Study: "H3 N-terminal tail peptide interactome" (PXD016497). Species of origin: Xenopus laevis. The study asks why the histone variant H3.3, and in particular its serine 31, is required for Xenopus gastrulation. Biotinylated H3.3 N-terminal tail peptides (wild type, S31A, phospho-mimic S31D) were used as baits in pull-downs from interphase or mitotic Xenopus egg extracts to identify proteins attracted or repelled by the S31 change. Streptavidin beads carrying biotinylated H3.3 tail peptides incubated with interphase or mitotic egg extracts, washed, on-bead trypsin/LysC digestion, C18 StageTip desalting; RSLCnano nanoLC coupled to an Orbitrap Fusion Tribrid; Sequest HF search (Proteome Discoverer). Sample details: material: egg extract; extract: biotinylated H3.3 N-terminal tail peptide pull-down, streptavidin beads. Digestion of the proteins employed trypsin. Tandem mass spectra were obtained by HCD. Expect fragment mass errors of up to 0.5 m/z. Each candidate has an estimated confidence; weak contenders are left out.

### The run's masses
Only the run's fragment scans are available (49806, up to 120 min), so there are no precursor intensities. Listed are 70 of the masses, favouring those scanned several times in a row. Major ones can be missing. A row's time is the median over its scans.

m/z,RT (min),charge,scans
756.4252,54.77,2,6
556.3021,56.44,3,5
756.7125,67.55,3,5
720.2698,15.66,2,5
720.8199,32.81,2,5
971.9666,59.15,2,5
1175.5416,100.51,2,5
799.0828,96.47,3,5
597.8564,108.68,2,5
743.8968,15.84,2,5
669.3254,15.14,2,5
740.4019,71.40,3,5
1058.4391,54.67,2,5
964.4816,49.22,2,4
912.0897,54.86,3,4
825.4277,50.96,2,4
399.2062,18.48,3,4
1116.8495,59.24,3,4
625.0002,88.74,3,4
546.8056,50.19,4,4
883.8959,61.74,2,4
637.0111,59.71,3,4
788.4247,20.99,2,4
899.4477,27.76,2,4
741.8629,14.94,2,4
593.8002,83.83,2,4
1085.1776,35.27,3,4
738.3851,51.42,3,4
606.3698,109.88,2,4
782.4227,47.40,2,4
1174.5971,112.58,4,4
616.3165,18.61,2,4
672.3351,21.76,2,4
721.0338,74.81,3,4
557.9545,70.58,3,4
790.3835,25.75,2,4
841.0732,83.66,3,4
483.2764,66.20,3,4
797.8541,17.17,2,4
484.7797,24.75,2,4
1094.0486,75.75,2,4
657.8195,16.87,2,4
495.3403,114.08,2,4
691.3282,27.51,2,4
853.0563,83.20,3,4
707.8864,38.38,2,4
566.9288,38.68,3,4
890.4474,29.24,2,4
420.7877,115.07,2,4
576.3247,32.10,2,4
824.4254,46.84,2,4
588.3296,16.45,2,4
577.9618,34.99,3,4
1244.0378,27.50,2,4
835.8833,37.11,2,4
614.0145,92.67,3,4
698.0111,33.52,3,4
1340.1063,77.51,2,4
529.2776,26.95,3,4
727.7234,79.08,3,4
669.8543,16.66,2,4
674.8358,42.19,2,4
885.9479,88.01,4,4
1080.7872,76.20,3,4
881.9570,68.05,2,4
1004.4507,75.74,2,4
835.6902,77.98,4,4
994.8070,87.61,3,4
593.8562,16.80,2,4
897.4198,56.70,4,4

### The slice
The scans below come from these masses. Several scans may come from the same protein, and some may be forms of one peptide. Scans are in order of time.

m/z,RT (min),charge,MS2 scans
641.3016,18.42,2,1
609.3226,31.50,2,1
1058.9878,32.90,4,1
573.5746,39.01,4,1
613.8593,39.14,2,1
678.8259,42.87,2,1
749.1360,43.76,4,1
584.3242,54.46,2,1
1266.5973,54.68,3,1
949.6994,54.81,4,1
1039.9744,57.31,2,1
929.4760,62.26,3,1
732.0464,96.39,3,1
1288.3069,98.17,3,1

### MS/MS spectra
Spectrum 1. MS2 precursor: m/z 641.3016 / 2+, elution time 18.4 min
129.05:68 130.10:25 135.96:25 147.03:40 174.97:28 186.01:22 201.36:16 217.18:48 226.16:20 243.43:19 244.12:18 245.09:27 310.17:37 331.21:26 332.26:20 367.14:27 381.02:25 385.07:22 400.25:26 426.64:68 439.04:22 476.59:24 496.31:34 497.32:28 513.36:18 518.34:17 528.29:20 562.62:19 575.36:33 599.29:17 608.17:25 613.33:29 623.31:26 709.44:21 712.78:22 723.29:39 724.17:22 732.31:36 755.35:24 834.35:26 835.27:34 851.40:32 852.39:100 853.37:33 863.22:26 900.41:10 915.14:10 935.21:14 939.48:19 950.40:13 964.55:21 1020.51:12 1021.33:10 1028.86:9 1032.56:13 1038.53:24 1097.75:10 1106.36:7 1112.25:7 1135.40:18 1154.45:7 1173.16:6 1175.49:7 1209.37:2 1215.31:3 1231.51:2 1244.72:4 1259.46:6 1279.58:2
Candidates:
- EDSVQNIGEYK [0.99]
Source protein: Uncharacterized protein LOC108707872 (LOC108707872, A0A8J0UC80)
Ion assignments: y1-H2O at 129.05, immonium Y at 135.96, y1 at 147.03, a2 at 217.18, b2 at 245.09, y2 at 310.17, y7++ at 426.64, y4 at 496.31, y6 at 723.29, y6 isotope at 724.17, y7-NH3 at 834.35, y7 at 851.40, y8 at 950.40, y9-NH3 at 1020.51, y9-NH3 isotope at 1021.33, b10 at 1135.40

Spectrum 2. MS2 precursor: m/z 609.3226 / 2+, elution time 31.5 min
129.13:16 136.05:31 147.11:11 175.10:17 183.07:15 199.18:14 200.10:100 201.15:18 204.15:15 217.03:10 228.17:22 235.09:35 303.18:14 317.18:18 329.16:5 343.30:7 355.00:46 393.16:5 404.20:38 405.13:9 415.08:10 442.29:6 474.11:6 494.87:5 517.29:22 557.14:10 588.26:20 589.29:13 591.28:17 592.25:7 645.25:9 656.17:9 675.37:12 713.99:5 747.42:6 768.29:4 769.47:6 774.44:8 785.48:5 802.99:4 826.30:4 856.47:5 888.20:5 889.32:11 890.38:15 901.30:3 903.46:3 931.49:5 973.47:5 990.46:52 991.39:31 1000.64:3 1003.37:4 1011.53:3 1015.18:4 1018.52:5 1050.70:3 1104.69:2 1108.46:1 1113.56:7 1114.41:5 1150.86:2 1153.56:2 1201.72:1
Candidates:
- NITDEQTVLGK [0.99]
Source protein: Uncharacterized protein LOC108707872 (LOC108707872, A0A8J0UC80)
Ion assignments: y1-H2O at 129.13, y1 at 147.11, a2 at 200.10, y2 at 204.15, b2 at 228.17, y3 at 317.18, b3 at 329.16, y5 at 517.29, y6 at 645.25, y7 at 774.44, y8 at 889.32, b8 at 901.30, y9-NH3 at 973.47, y9 at 990.46, y9 isotope at 991.39

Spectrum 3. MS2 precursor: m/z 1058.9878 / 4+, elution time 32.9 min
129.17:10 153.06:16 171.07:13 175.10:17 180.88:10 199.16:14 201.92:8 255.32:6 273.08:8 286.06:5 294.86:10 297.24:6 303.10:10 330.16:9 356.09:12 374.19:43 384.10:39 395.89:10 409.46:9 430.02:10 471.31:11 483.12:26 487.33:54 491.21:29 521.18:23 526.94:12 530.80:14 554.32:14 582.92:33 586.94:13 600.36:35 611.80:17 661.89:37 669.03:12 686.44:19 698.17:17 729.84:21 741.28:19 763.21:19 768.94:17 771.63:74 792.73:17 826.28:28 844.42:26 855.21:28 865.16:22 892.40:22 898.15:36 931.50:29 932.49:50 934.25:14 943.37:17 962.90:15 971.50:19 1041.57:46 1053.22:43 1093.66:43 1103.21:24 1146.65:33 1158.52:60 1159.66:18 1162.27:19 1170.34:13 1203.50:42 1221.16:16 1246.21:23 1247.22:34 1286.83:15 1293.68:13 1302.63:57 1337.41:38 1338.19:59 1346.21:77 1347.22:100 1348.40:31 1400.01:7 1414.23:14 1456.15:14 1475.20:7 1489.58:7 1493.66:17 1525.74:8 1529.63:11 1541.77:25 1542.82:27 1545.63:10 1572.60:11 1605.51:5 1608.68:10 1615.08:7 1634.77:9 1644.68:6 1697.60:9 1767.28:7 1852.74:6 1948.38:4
Candidates:
- SNQSN(+0.98)KYEDPASNSEVTHSQSNSQAPTGQVQSDEIIAQR [0.55]
- SN(+0.98)QSNKYEDPASNSEVTHSQSNSQAPTGQVQSDEIIAQR [0.10]
- SNQSNKYEDPASN(+0.98)SEVTHSQSNSQAPTGQVQSDEIIAQR [0.05]
- SNQSNKYEDPASNSEVTHSQ(+0.98)SNSQAPTGQVQSDEIIAQR [0.05]
- something unlisted [0.25]
Localization is not certain.
Source protein: Uncharacterized protein LOC108707872 (LOC108707872, A0A8J0UC80), if the peptide is right
Ion assignments (top candidate): y1 at 175.10, b2 at 201.92, y2-NH3 at 286.06, y2 at 303.10, b3 at 330.16, y3 at 374.19, y4 at 487.33, b10++ at 582.92, y5 at 600.36, b12++ at 661.89, y14++ at 771.63, y7 at 844.42, b25+++ at 898.15, y8 at 931.50, y18++ or y27+++ at 971.50, b20++ at 1103.21, b21++ at 1146.65, y10 at 1158.52, y10 isotope at 1159.66, b22++ at 1203.50, b23++ at 1247.22, y27++ at 1456.15, b29-NH3++ or b29-H2O++ at 1529.63, y14 at 1541.77, y14 isotope at 1542.82, b17 at 1852.74

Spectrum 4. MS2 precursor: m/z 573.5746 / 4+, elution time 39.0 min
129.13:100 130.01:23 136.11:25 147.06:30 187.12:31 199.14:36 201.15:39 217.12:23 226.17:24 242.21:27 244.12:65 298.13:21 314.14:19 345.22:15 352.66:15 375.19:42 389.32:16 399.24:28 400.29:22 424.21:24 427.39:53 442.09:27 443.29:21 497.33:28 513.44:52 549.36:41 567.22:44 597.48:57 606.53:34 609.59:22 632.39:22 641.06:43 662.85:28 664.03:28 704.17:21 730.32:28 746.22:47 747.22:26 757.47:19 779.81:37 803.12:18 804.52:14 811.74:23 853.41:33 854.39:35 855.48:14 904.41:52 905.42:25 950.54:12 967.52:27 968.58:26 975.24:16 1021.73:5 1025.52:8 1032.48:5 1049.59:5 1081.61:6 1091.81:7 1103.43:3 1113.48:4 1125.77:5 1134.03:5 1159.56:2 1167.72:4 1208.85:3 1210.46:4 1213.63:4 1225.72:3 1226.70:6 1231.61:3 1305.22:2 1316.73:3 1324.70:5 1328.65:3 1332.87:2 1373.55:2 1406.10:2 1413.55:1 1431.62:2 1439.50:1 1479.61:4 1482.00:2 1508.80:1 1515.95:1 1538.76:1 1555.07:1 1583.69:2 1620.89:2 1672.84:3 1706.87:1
Candidates:
- VSDHKPISFSLLNPSVKPTPK [0.99]
Source protein: Uncharacterized protein LOC108707872 (LOC108707872, A0A8J0UC80)
Ion assignments: y1-H2O at 129.13, y1 at 147.06, b2 at 187.12, y2-H2O at 226.17, y2 at 244.12, y3 at 345.22, b7++ at 389.32, y4-H2O at 424.21, y8++ at 427.39, y4 at 442.09, b9-H2O++ at 497.33, b5 at 567.22, y11++ at 597.48, b11++ at 606.53, y12++ at 641.06, b12++ at 662.85, y18+++ at 664.03, b15-H2O++ at 803.12, b15++ at 811.74, y8 at 853.41, y9-NH3 at 950.54, y9 at 967.52, b12 at 1324.70

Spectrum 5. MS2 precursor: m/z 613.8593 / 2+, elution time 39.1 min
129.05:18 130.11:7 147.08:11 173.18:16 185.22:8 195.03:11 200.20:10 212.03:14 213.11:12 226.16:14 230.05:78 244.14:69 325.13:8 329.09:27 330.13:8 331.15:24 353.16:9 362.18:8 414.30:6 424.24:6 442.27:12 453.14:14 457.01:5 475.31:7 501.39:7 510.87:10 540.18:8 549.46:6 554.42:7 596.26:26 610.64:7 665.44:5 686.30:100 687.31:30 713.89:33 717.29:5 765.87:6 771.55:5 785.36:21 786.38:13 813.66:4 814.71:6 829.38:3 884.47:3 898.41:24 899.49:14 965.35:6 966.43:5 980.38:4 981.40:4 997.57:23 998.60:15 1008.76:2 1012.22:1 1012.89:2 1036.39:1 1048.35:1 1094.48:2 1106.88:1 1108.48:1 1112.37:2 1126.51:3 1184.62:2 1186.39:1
Candidates:
- TQVLVPNIQSK [0.99]
Source protein: Uncharacterized protein LOC108707872 (LOC108707872, A0A8J0UC80)
Ion assignments: y1-H2O at 129.05, y1 at 147.08, b2-H2O at 212.03, b2 at 230.05, b3 at 329.09, y3 at 362.18, a4 at 414.30, b4-H2O at 424.24, b4 at 442.27, y4 at 475.31, y6 at 686.30, y6 isotope at 687.31, y7 at 785.36, y7 isotope at 786.38, y8 at 898.41, y8 isotope at 899.49, y9 at 997.57, y9 isotope at 998.60

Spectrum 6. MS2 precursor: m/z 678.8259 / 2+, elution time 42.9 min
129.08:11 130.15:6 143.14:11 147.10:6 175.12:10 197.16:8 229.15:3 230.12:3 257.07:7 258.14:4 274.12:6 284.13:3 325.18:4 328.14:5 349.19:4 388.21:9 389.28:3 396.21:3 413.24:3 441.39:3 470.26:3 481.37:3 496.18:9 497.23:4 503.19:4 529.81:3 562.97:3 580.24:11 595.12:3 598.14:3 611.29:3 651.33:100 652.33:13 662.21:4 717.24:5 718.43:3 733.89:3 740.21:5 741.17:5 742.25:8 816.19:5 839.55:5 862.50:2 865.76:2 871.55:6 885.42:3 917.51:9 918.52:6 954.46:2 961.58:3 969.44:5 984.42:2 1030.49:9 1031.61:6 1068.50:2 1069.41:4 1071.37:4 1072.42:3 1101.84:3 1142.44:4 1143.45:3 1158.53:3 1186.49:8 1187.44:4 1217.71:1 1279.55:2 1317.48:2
Candidates:
- AVDSNQFVFSDK [0.90]
Source protein: Uncharacterized protein LOC108707872 (LOC108707872, A0A8J0UC80)
Ion assignments: y1-H2O at 129.08, a2 at 143.14, y1 at 147.10, y3 at 349.19, b5-NH3 at 470.26, y4 at 496.18, y4 isotope at 497.23, y5 at 595.12, b6-NH3 at 598.14, y6 at 742.25, y8 at 984.42, y9 at 1071.37, y9 isotope at 1072.42, y10 at 1186.49, y10 isotope at 1187.44

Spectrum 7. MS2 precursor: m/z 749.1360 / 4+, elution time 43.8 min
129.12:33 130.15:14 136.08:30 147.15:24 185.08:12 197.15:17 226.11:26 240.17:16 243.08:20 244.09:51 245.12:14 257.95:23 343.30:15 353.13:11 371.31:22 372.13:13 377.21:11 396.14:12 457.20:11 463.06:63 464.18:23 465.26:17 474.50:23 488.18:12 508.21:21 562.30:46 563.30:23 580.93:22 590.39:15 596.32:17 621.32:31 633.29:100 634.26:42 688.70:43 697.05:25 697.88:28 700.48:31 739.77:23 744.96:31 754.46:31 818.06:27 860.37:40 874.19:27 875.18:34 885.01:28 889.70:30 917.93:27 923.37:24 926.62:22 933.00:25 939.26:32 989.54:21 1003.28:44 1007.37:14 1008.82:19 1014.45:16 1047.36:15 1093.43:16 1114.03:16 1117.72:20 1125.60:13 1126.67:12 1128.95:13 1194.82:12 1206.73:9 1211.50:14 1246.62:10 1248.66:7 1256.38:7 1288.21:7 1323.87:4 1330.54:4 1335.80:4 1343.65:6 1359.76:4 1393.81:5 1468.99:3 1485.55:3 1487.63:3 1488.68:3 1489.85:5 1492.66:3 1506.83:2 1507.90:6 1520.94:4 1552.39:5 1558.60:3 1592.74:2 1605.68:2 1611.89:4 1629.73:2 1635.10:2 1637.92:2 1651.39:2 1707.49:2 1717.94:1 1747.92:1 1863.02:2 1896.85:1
Candidates:
- EKHILPSSNSGNELQLEQENIAVSQTK [0.99]
Source protein: Uncharacterized protein LOC108707872 (LOC108707872, A0A8J0UC80)
Ion assignments: y1-H2O at 129.12, y1 at 147.15, b2-H2O at 240.17, b2 at 257.95, b3-H2O at 377.21, y4 at 463.06, y4 isotope at 464.18, b4 at 508.21, y5 at 562.30, y5 isotope at 563.30, b5 at 621.32, y6 at 633.29, y6 isotope at 634.26, b15++ at 818.06, y8 at 860.37, b17++ at 939.26, y9 at 989.54, b18++ at 1003.28, b10 at 1093.43, y11 at 1246.62, y13 at 1487.63, b14 at 1506.83, b16 at 1747.92

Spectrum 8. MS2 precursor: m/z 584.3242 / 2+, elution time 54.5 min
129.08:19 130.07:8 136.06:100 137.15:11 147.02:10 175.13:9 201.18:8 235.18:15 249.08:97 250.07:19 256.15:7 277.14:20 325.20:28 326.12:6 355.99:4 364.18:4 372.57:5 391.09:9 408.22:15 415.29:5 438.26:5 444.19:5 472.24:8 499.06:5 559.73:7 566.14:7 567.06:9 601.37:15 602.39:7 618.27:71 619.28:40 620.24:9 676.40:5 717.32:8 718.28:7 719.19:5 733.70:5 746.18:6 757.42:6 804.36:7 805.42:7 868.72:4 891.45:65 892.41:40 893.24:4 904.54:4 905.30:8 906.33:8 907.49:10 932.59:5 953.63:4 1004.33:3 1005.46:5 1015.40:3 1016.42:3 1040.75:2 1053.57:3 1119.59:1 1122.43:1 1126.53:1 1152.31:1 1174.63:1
Candidates:
- YISSVPLNFK [0.99]
Source protein: Uncharacterized protein LOC108707872 (LOC108707872, A0A8J0UC80)
Ion assignments: y1-H2O at 129.08, y1 at 147.02, a2 at 249.08, b2 at 277.14, b3 at 364.18, y3-NH3 at 391.09, y3 at 408.22, y5-NH3 at 601.37, y5-NH3 isotope at 602.39, y5 at 618.27, y6 at 717.32, y7 at 804.36, y8 at 891.45, y8 isotope at 892.41

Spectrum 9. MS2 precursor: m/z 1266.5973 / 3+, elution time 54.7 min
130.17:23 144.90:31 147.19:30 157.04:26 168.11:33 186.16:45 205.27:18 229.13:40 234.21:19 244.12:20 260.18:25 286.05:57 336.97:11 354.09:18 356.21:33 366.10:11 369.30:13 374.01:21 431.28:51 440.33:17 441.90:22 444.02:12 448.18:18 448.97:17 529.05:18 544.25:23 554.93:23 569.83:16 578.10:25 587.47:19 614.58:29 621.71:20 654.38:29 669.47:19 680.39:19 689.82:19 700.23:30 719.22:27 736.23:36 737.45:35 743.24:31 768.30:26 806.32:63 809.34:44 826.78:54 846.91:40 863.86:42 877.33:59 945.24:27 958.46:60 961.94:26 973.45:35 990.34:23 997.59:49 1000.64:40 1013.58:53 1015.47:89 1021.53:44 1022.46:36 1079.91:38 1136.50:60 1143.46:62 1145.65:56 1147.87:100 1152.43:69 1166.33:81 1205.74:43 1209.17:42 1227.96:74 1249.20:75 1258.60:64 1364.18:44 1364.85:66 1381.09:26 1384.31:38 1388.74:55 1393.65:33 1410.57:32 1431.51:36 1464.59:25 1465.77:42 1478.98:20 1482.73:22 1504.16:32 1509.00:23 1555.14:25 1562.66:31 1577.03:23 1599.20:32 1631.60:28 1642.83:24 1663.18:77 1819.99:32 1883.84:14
Candidates:
- VGEVESSKAIDDKAAADEEEEETQVDSGASLASTLSK as its M+2 isotope [0.80]
- VGEVESSKAIDDKAAADEEEEETQ(+0.98)VDSGASLASTLSK as its M+1 isotope [0.20]
A deamidated peptide is hard to tell from a heavier isotope of the unmodified one.
Source protein: G patch domain-containing protein 8 (gpatch8.S, A0A1L8EL31)
Ion assignments (top candidate): y1 at 147.19, b2 at 157.04, y2 at 234.21, b3 at 286.05, b9++ at 444.02, y4 at 448.18, y7 at 719.22, y8 at 806.32, y9 at 877.33, b19++ at 973.45, b29+++ at 997.59, b10 at 1000.64, y11 at 1021.53, y11 isotope at 1022.46, y12 at 1136.50, b22++ at 1166.33, b27++ at 1431.51, y15 at 1464.59, b15-H2O at 1482.73, y30++ at 1555.14, b32++ at 1631.60

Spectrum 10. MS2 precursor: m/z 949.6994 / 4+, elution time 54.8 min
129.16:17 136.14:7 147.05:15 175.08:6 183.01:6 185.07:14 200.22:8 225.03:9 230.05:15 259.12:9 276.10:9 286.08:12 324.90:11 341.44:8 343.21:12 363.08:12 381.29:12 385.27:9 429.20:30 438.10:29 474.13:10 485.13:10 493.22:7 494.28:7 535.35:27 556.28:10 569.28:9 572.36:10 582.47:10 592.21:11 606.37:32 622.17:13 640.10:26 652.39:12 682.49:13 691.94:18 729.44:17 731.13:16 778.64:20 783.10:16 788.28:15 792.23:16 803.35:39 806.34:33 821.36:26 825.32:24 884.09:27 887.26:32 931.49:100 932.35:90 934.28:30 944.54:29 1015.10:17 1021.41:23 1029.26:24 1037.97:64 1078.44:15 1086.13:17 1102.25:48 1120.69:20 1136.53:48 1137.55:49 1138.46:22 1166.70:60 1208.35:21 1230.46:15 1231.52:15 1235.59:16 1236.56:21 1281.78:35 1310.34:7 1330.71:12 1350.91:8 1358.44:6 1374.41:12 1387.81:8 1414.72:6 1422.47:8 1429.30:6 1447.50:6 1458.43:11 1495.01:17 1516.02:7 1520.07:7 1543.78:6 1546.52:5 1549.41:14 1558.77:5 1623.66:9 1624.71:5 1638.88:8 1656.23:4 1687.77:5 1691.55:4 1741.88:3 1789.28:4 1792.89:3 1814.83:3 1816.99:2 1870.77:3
Candidates:
- VGEVESSKAIDDKAAADEEEEETQVDSGASLASTLSK [0.99]
Source protein: G patch domain-containing protein 8 (gpatch8.S, A0A1L8EL31)
Ion assignments: y1 at 147.05, b3 at 286.08, b4 at 385.27, y5 at 535.35, y6 at 606.37, y14++ at 682.49, b20+++ at 691.94, y8-H2O or a8 at 788.28, y8 at 806.34, b9 at 887.26, y10 at 934.28, y11 at 1021.41, b20++ at 1037.97, b21++ at 1102.25, y12 at 1136.53, b22++ at 1166.70, b12 at 1230.46, y13 at 1235.59, b25++ at 1330.71, b13 at 1358.44, y15-NH3 at 1447.50, a16 at 1543.78

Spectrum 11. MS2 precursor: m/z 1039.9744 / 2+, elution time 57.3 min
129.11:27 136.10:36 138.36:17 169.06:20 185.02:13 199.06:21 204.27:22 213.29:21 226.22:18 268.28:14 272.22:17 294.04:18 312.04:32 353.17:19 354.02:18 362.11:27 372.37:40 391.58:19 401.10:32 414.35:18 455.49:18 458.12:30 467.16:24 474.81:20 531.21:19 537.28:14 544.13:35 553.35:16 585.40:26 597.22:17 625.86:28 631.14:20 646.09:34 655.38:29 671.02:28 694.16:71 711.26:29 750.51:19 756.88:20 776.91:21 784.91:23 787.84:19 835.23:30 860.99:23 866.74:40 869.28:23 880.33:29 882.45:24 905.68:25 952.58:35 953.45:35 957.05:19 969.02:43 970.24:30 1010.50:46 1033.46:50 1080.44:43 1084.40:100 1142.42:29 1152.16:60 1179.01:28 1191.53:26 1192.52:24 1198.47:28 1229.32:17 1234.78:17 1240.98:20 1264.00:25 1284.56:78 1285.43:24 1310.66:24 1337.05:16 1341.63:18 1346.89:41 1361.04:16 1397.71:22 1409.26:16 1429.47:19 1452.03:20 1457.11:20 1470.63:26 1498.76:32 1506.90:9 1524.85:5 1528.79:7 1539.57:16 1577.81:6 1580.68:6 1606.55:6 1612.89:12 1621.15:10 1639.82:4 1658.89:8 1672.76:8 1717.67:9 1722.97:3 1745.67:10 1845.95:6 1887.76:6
Candidates:
- ESYSNTISLDSSTPTSDFK [0.99]
Source protein: Uncharacterized protein LOC108707872 (LOC108707872, A0A8J0UC80)
Ion assignments: y1-H2O at 129.11, immonium Y at 136.10, b2-H2O at 199.06, y2 at 294.04, b3-H2O at 362.11, b4 at 467.16, y5 at 597.22, y6 at 694.16, y8 or b8 at 882.45, y10 at 1084.40, y12 at 1284.56, y12 isotope at 1285.43, y13 at 1397.71, y14 at 1498.76, y15 at 1612.89, y17-NH3 at 1845.95

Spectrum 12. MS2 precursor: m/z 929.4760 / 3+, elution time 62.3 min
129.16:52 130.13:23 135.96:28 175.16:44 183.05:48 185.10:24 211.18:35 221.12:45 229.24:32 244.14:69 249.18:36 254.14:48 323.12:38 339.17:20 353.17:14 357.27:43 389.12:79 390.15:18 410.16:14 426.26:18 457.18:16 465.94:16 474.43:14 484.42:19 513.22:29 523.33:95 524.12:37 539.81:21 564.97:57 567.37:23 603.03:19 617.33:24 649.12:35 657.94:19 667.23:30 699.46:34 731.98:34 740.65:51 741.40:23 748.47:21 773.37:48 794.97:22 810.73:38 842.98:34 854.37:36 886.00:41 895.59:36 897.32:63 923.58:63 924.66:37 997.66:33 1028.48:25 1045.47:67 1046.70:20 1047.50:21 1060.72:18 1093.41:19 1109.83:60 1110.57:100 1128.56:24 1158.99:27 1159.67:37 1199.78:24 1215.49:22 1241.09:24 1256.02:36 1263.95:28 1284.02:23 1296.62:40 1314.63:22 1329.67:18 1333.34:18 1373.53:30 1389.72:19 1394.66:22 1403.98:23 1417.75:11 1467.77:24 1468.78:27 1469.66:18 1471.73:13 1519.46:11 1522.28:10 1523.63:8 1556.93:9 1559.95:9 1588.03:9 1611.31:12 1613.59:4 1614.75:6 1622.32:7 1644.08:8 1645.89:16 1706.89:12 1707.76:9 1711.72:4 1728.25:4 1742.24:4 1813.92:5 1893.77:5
Candidates:
- AGMPLPSSLKPVITPAT(+79.97)PSEDKNTVR [0.65]
- AGMPLPSSLKPVIT(+79.97)PATPSEDKNTVR [0.30]
Localization is not certain.
Source protein: Uncharacterized protein LOC108707872 (LOC108707872, A0A8J0UC80)
Ion assignments (top candidate): b2 at 129.16, y1 at 175.16, b4-H2O at 339.17, b4 at 357.27, y9++ at 523.33, y10-H3PO4++ at 564.97, b6 at 567.37, y5 at 617.33, y13-H3PO4++ at 699.46, y13++ at 748.47, y21+++ at 773.37, y15++ or b9 at 854.37, p-H2O+++ at 923.58, b20++ or y9-NH3 at 1028.48, y9 at 1045.47, y20++ at 1110.57, y10-H3PO4 at 1128.56, y21++ at 1158.99, y11-H3PO4 at 1199.78, y23-H3PO4++ or y22++ at 1215.49, y12-H3PO4 at 1296.62, y24++ at 1329.67, y12 at 1394.66, b17-H3PO4 at 1644.08, y16-H3PO4 at 1706.89

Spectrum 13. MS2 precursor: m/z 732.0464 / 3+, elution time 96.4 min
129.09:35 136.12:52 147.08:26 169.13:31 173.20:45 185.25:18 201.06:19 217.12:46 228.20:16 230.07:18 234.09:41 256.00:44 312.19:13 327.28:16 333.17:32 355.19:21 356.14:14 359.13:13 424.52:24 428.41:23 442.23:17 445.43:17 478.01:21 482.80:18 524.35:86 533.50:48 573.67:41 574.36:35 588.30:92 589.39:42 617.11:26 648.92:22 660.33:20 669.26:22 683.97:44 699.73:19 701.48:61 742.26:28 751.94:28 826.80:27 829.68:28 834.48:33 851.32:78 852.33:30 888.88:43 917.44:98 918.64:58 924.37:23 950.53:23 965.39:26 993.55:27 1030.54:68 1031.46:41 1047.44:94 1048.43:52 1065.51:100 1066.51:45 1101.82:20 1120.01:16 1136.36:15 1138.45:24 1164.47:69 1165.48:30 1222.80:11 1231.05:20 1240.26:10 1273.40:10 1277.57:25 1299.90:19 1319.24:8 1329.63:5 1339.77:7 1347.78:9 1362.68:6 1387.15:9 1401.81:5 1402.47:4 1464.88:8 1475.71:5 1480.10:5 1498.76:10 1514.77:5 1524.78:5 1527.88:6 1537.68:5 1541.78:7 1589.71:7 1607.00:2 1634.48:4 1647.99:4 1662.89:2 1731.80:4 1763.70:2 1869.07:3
Candidates:
- DSRTDFELTVLSELPSAVSK [0.99]
Source protein: Uncharacterized protein LOC108707872 (LOC108707872, A0A8J0UC80)
Ion assignments: y1-H2O at 129.09, y1 at 147.08, y2-NH3 at 217.12, y2 at 234.09, y3 at 333.17, b3 at 359.13, b4-H2O at 442.23, b8++ at 482.80, b9++ at 533.50, y6 at 588.30, y6 isotope at 589.39, y7 at 701.48, b7 at 851.32, b7 isotope at 852.33, y9 at 917.44, y10 at 1030.54, y10 isotope at 1031.46, b9-H2O at 1047.44, b9-H2O isotope at 1048.43, b9 at 1065.51, b9 isotope at 1066.51, b10 at 1164.47, b10 isotope at 1165.48, b11 at 1277.57, b13-H2O at 1475.71, b14-NH3 at 1589.71

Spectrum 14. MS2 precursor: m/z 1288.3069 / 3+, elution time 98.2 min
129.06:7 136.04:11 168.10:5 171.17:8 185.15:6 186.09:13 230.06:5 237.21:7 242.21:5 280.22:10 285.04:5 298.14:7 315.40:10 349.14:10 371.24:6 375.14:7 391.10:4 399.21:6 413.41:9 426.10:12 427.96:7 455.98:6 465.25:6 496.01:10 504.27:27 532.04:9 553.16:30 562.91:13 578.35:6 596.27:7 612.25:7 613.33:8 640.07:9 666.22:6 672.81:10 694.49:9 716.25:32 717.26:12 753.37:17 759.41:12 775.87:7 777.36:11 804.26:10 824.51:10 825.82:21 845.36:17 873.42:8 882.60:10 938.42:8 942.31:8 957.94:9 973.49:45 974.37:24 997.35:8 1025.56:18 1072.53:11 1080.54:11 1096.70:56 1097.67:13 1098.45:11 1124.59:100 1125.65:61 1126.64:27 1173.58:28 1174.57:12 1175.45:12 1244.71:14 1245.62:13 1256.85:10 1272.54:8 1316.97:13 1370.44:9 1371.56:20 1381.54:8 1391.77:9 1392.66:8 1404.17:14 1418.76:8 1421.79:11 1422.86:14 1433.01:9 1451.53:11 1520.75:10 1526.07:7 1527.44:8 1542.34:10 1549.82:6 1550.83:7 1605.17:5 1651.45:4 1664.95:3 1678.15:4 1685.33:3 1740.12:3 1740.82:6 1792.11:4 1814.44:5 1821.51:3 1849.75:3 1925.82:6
Candidates:
- RQLIELANSVPSLQTSYINTDQFATVEQYGFSDK [0.98]
Source protein: Uncharacterized protein LOC108707872 (LOC108707872, A0A8J0UC80)
Ion assignments: immonium Y at 136.04, b2 at 285.04, y3 at 349.14, y4 at 496.01, y5 at 553.16, b10++ at 562.91, y6 at 716.25, y6 isotope at 717.26, b6 at 753.37, b7 at 824.51, b15++ at 825.82, b8 at 938.42, y8 at 973.49, y8 isotope at 974.37, b9 at 1025.56, y9 at 1072.53, a10 at 1096.70, b10 at 1124.59, b10 isotope at 1125.65, y10 at 1173.58, y10 isotope at 1174.57, y11 at 1244.71, y11 isotope at 1245.62, y24++ at 1370.44, y12 at 1391.77, y12 isotope at 1392.66, b13 at 1421.79, b14 at 1549.82, b14 isotope at 1550.83, y16 at 1849.75

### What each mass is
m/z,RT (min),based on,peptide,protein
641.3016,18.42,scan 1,EDSVQNIGEYK,Uncharacterized protein LOC108707872 (A0A8J0UC80)
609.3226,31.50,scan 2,NITDEQTVLGK,Uncharacterized protein LOC108707872 (A0A8J0UC80)
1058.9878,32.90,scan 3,SNQSN(+0.98)KYEDPASNSEVTHSQSNSQAPTGQVQSDEIIAQR (uncertain),"Uncharacterized protein LOC108707872 (A0A8J0UC80), if the peptide is right"
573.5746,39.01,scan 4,VSDHKPISFSLLNPSVKPTPK,Uncharacterized protein LOC108707872 (A0A8J0UC80)
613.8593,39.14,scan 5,TQVLVPNIQSK,Uncharacterized protein LOC108707872 (A0A8J0UC80)
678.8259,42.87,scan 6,AVDSNQFVFSDK,Uncharacterized protein LOC108707872 (A0A8J0UC80)
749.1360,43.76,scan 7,EKHILPSSNSGNELQLEQENIAVSQTK,Uncharacterized protein LOC108707872 (A0A8J0UC80)
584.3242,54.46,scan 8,YISSVPLNFK,Uncharacterized protein LOC108707872 (A0A8J0UC80)
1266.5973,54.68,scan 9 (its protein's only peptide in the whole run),VGEVESSKAIDDKAAADEEEEETQVDSGASLASTLSK as its M+2 isotope (uncertain),gpatch8.S (rests on one peptide)
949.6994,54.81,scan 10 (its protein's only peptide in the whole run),VGEVESSKAIDDKAAADEEEEETQVDSGASLASTLSK,gpatch8.S (rests on one peptide)
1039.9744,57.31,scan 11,ESYSNTISLDSSTPTSDFK,Uncharacterized protein LOC108707872 (A0A8J0UC80)
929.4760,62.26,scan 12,AGMPLPSSLKPVITPAT(+79.97)PSEDKNTVR (site uncertain),Uncharacterized protein LOC108707872 (A0A8J0UC80)
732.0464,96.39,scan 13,DSRTDFELTVLSELPSAVSK,Uncharacterized protein LOC108707872 (A0A8J0UC80)
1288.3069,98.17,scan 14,RQLIELANSVPSLQTSYINTDQFATVEQYGFSDK,Uncharacterized protein LOC108707872 (A0A8J0UC80)

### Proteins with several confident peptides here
- Scans 1, 2, 4, 5, 6, 7, 8, 11, 12, 13 and 14: 11 peptides of Uncharacterized protein LOC108707872 (LOC108707872, A0A8J0UC80). These scans cover residues 271-297, 907-917, 1431-1450, 1464-1474, 1665-1683, 1791-1800, 2276-2286, 2951-2962, 3358-3391, 4764-4789 and 4837-4857 of its 4909 residues. Scan 3 may belong here too.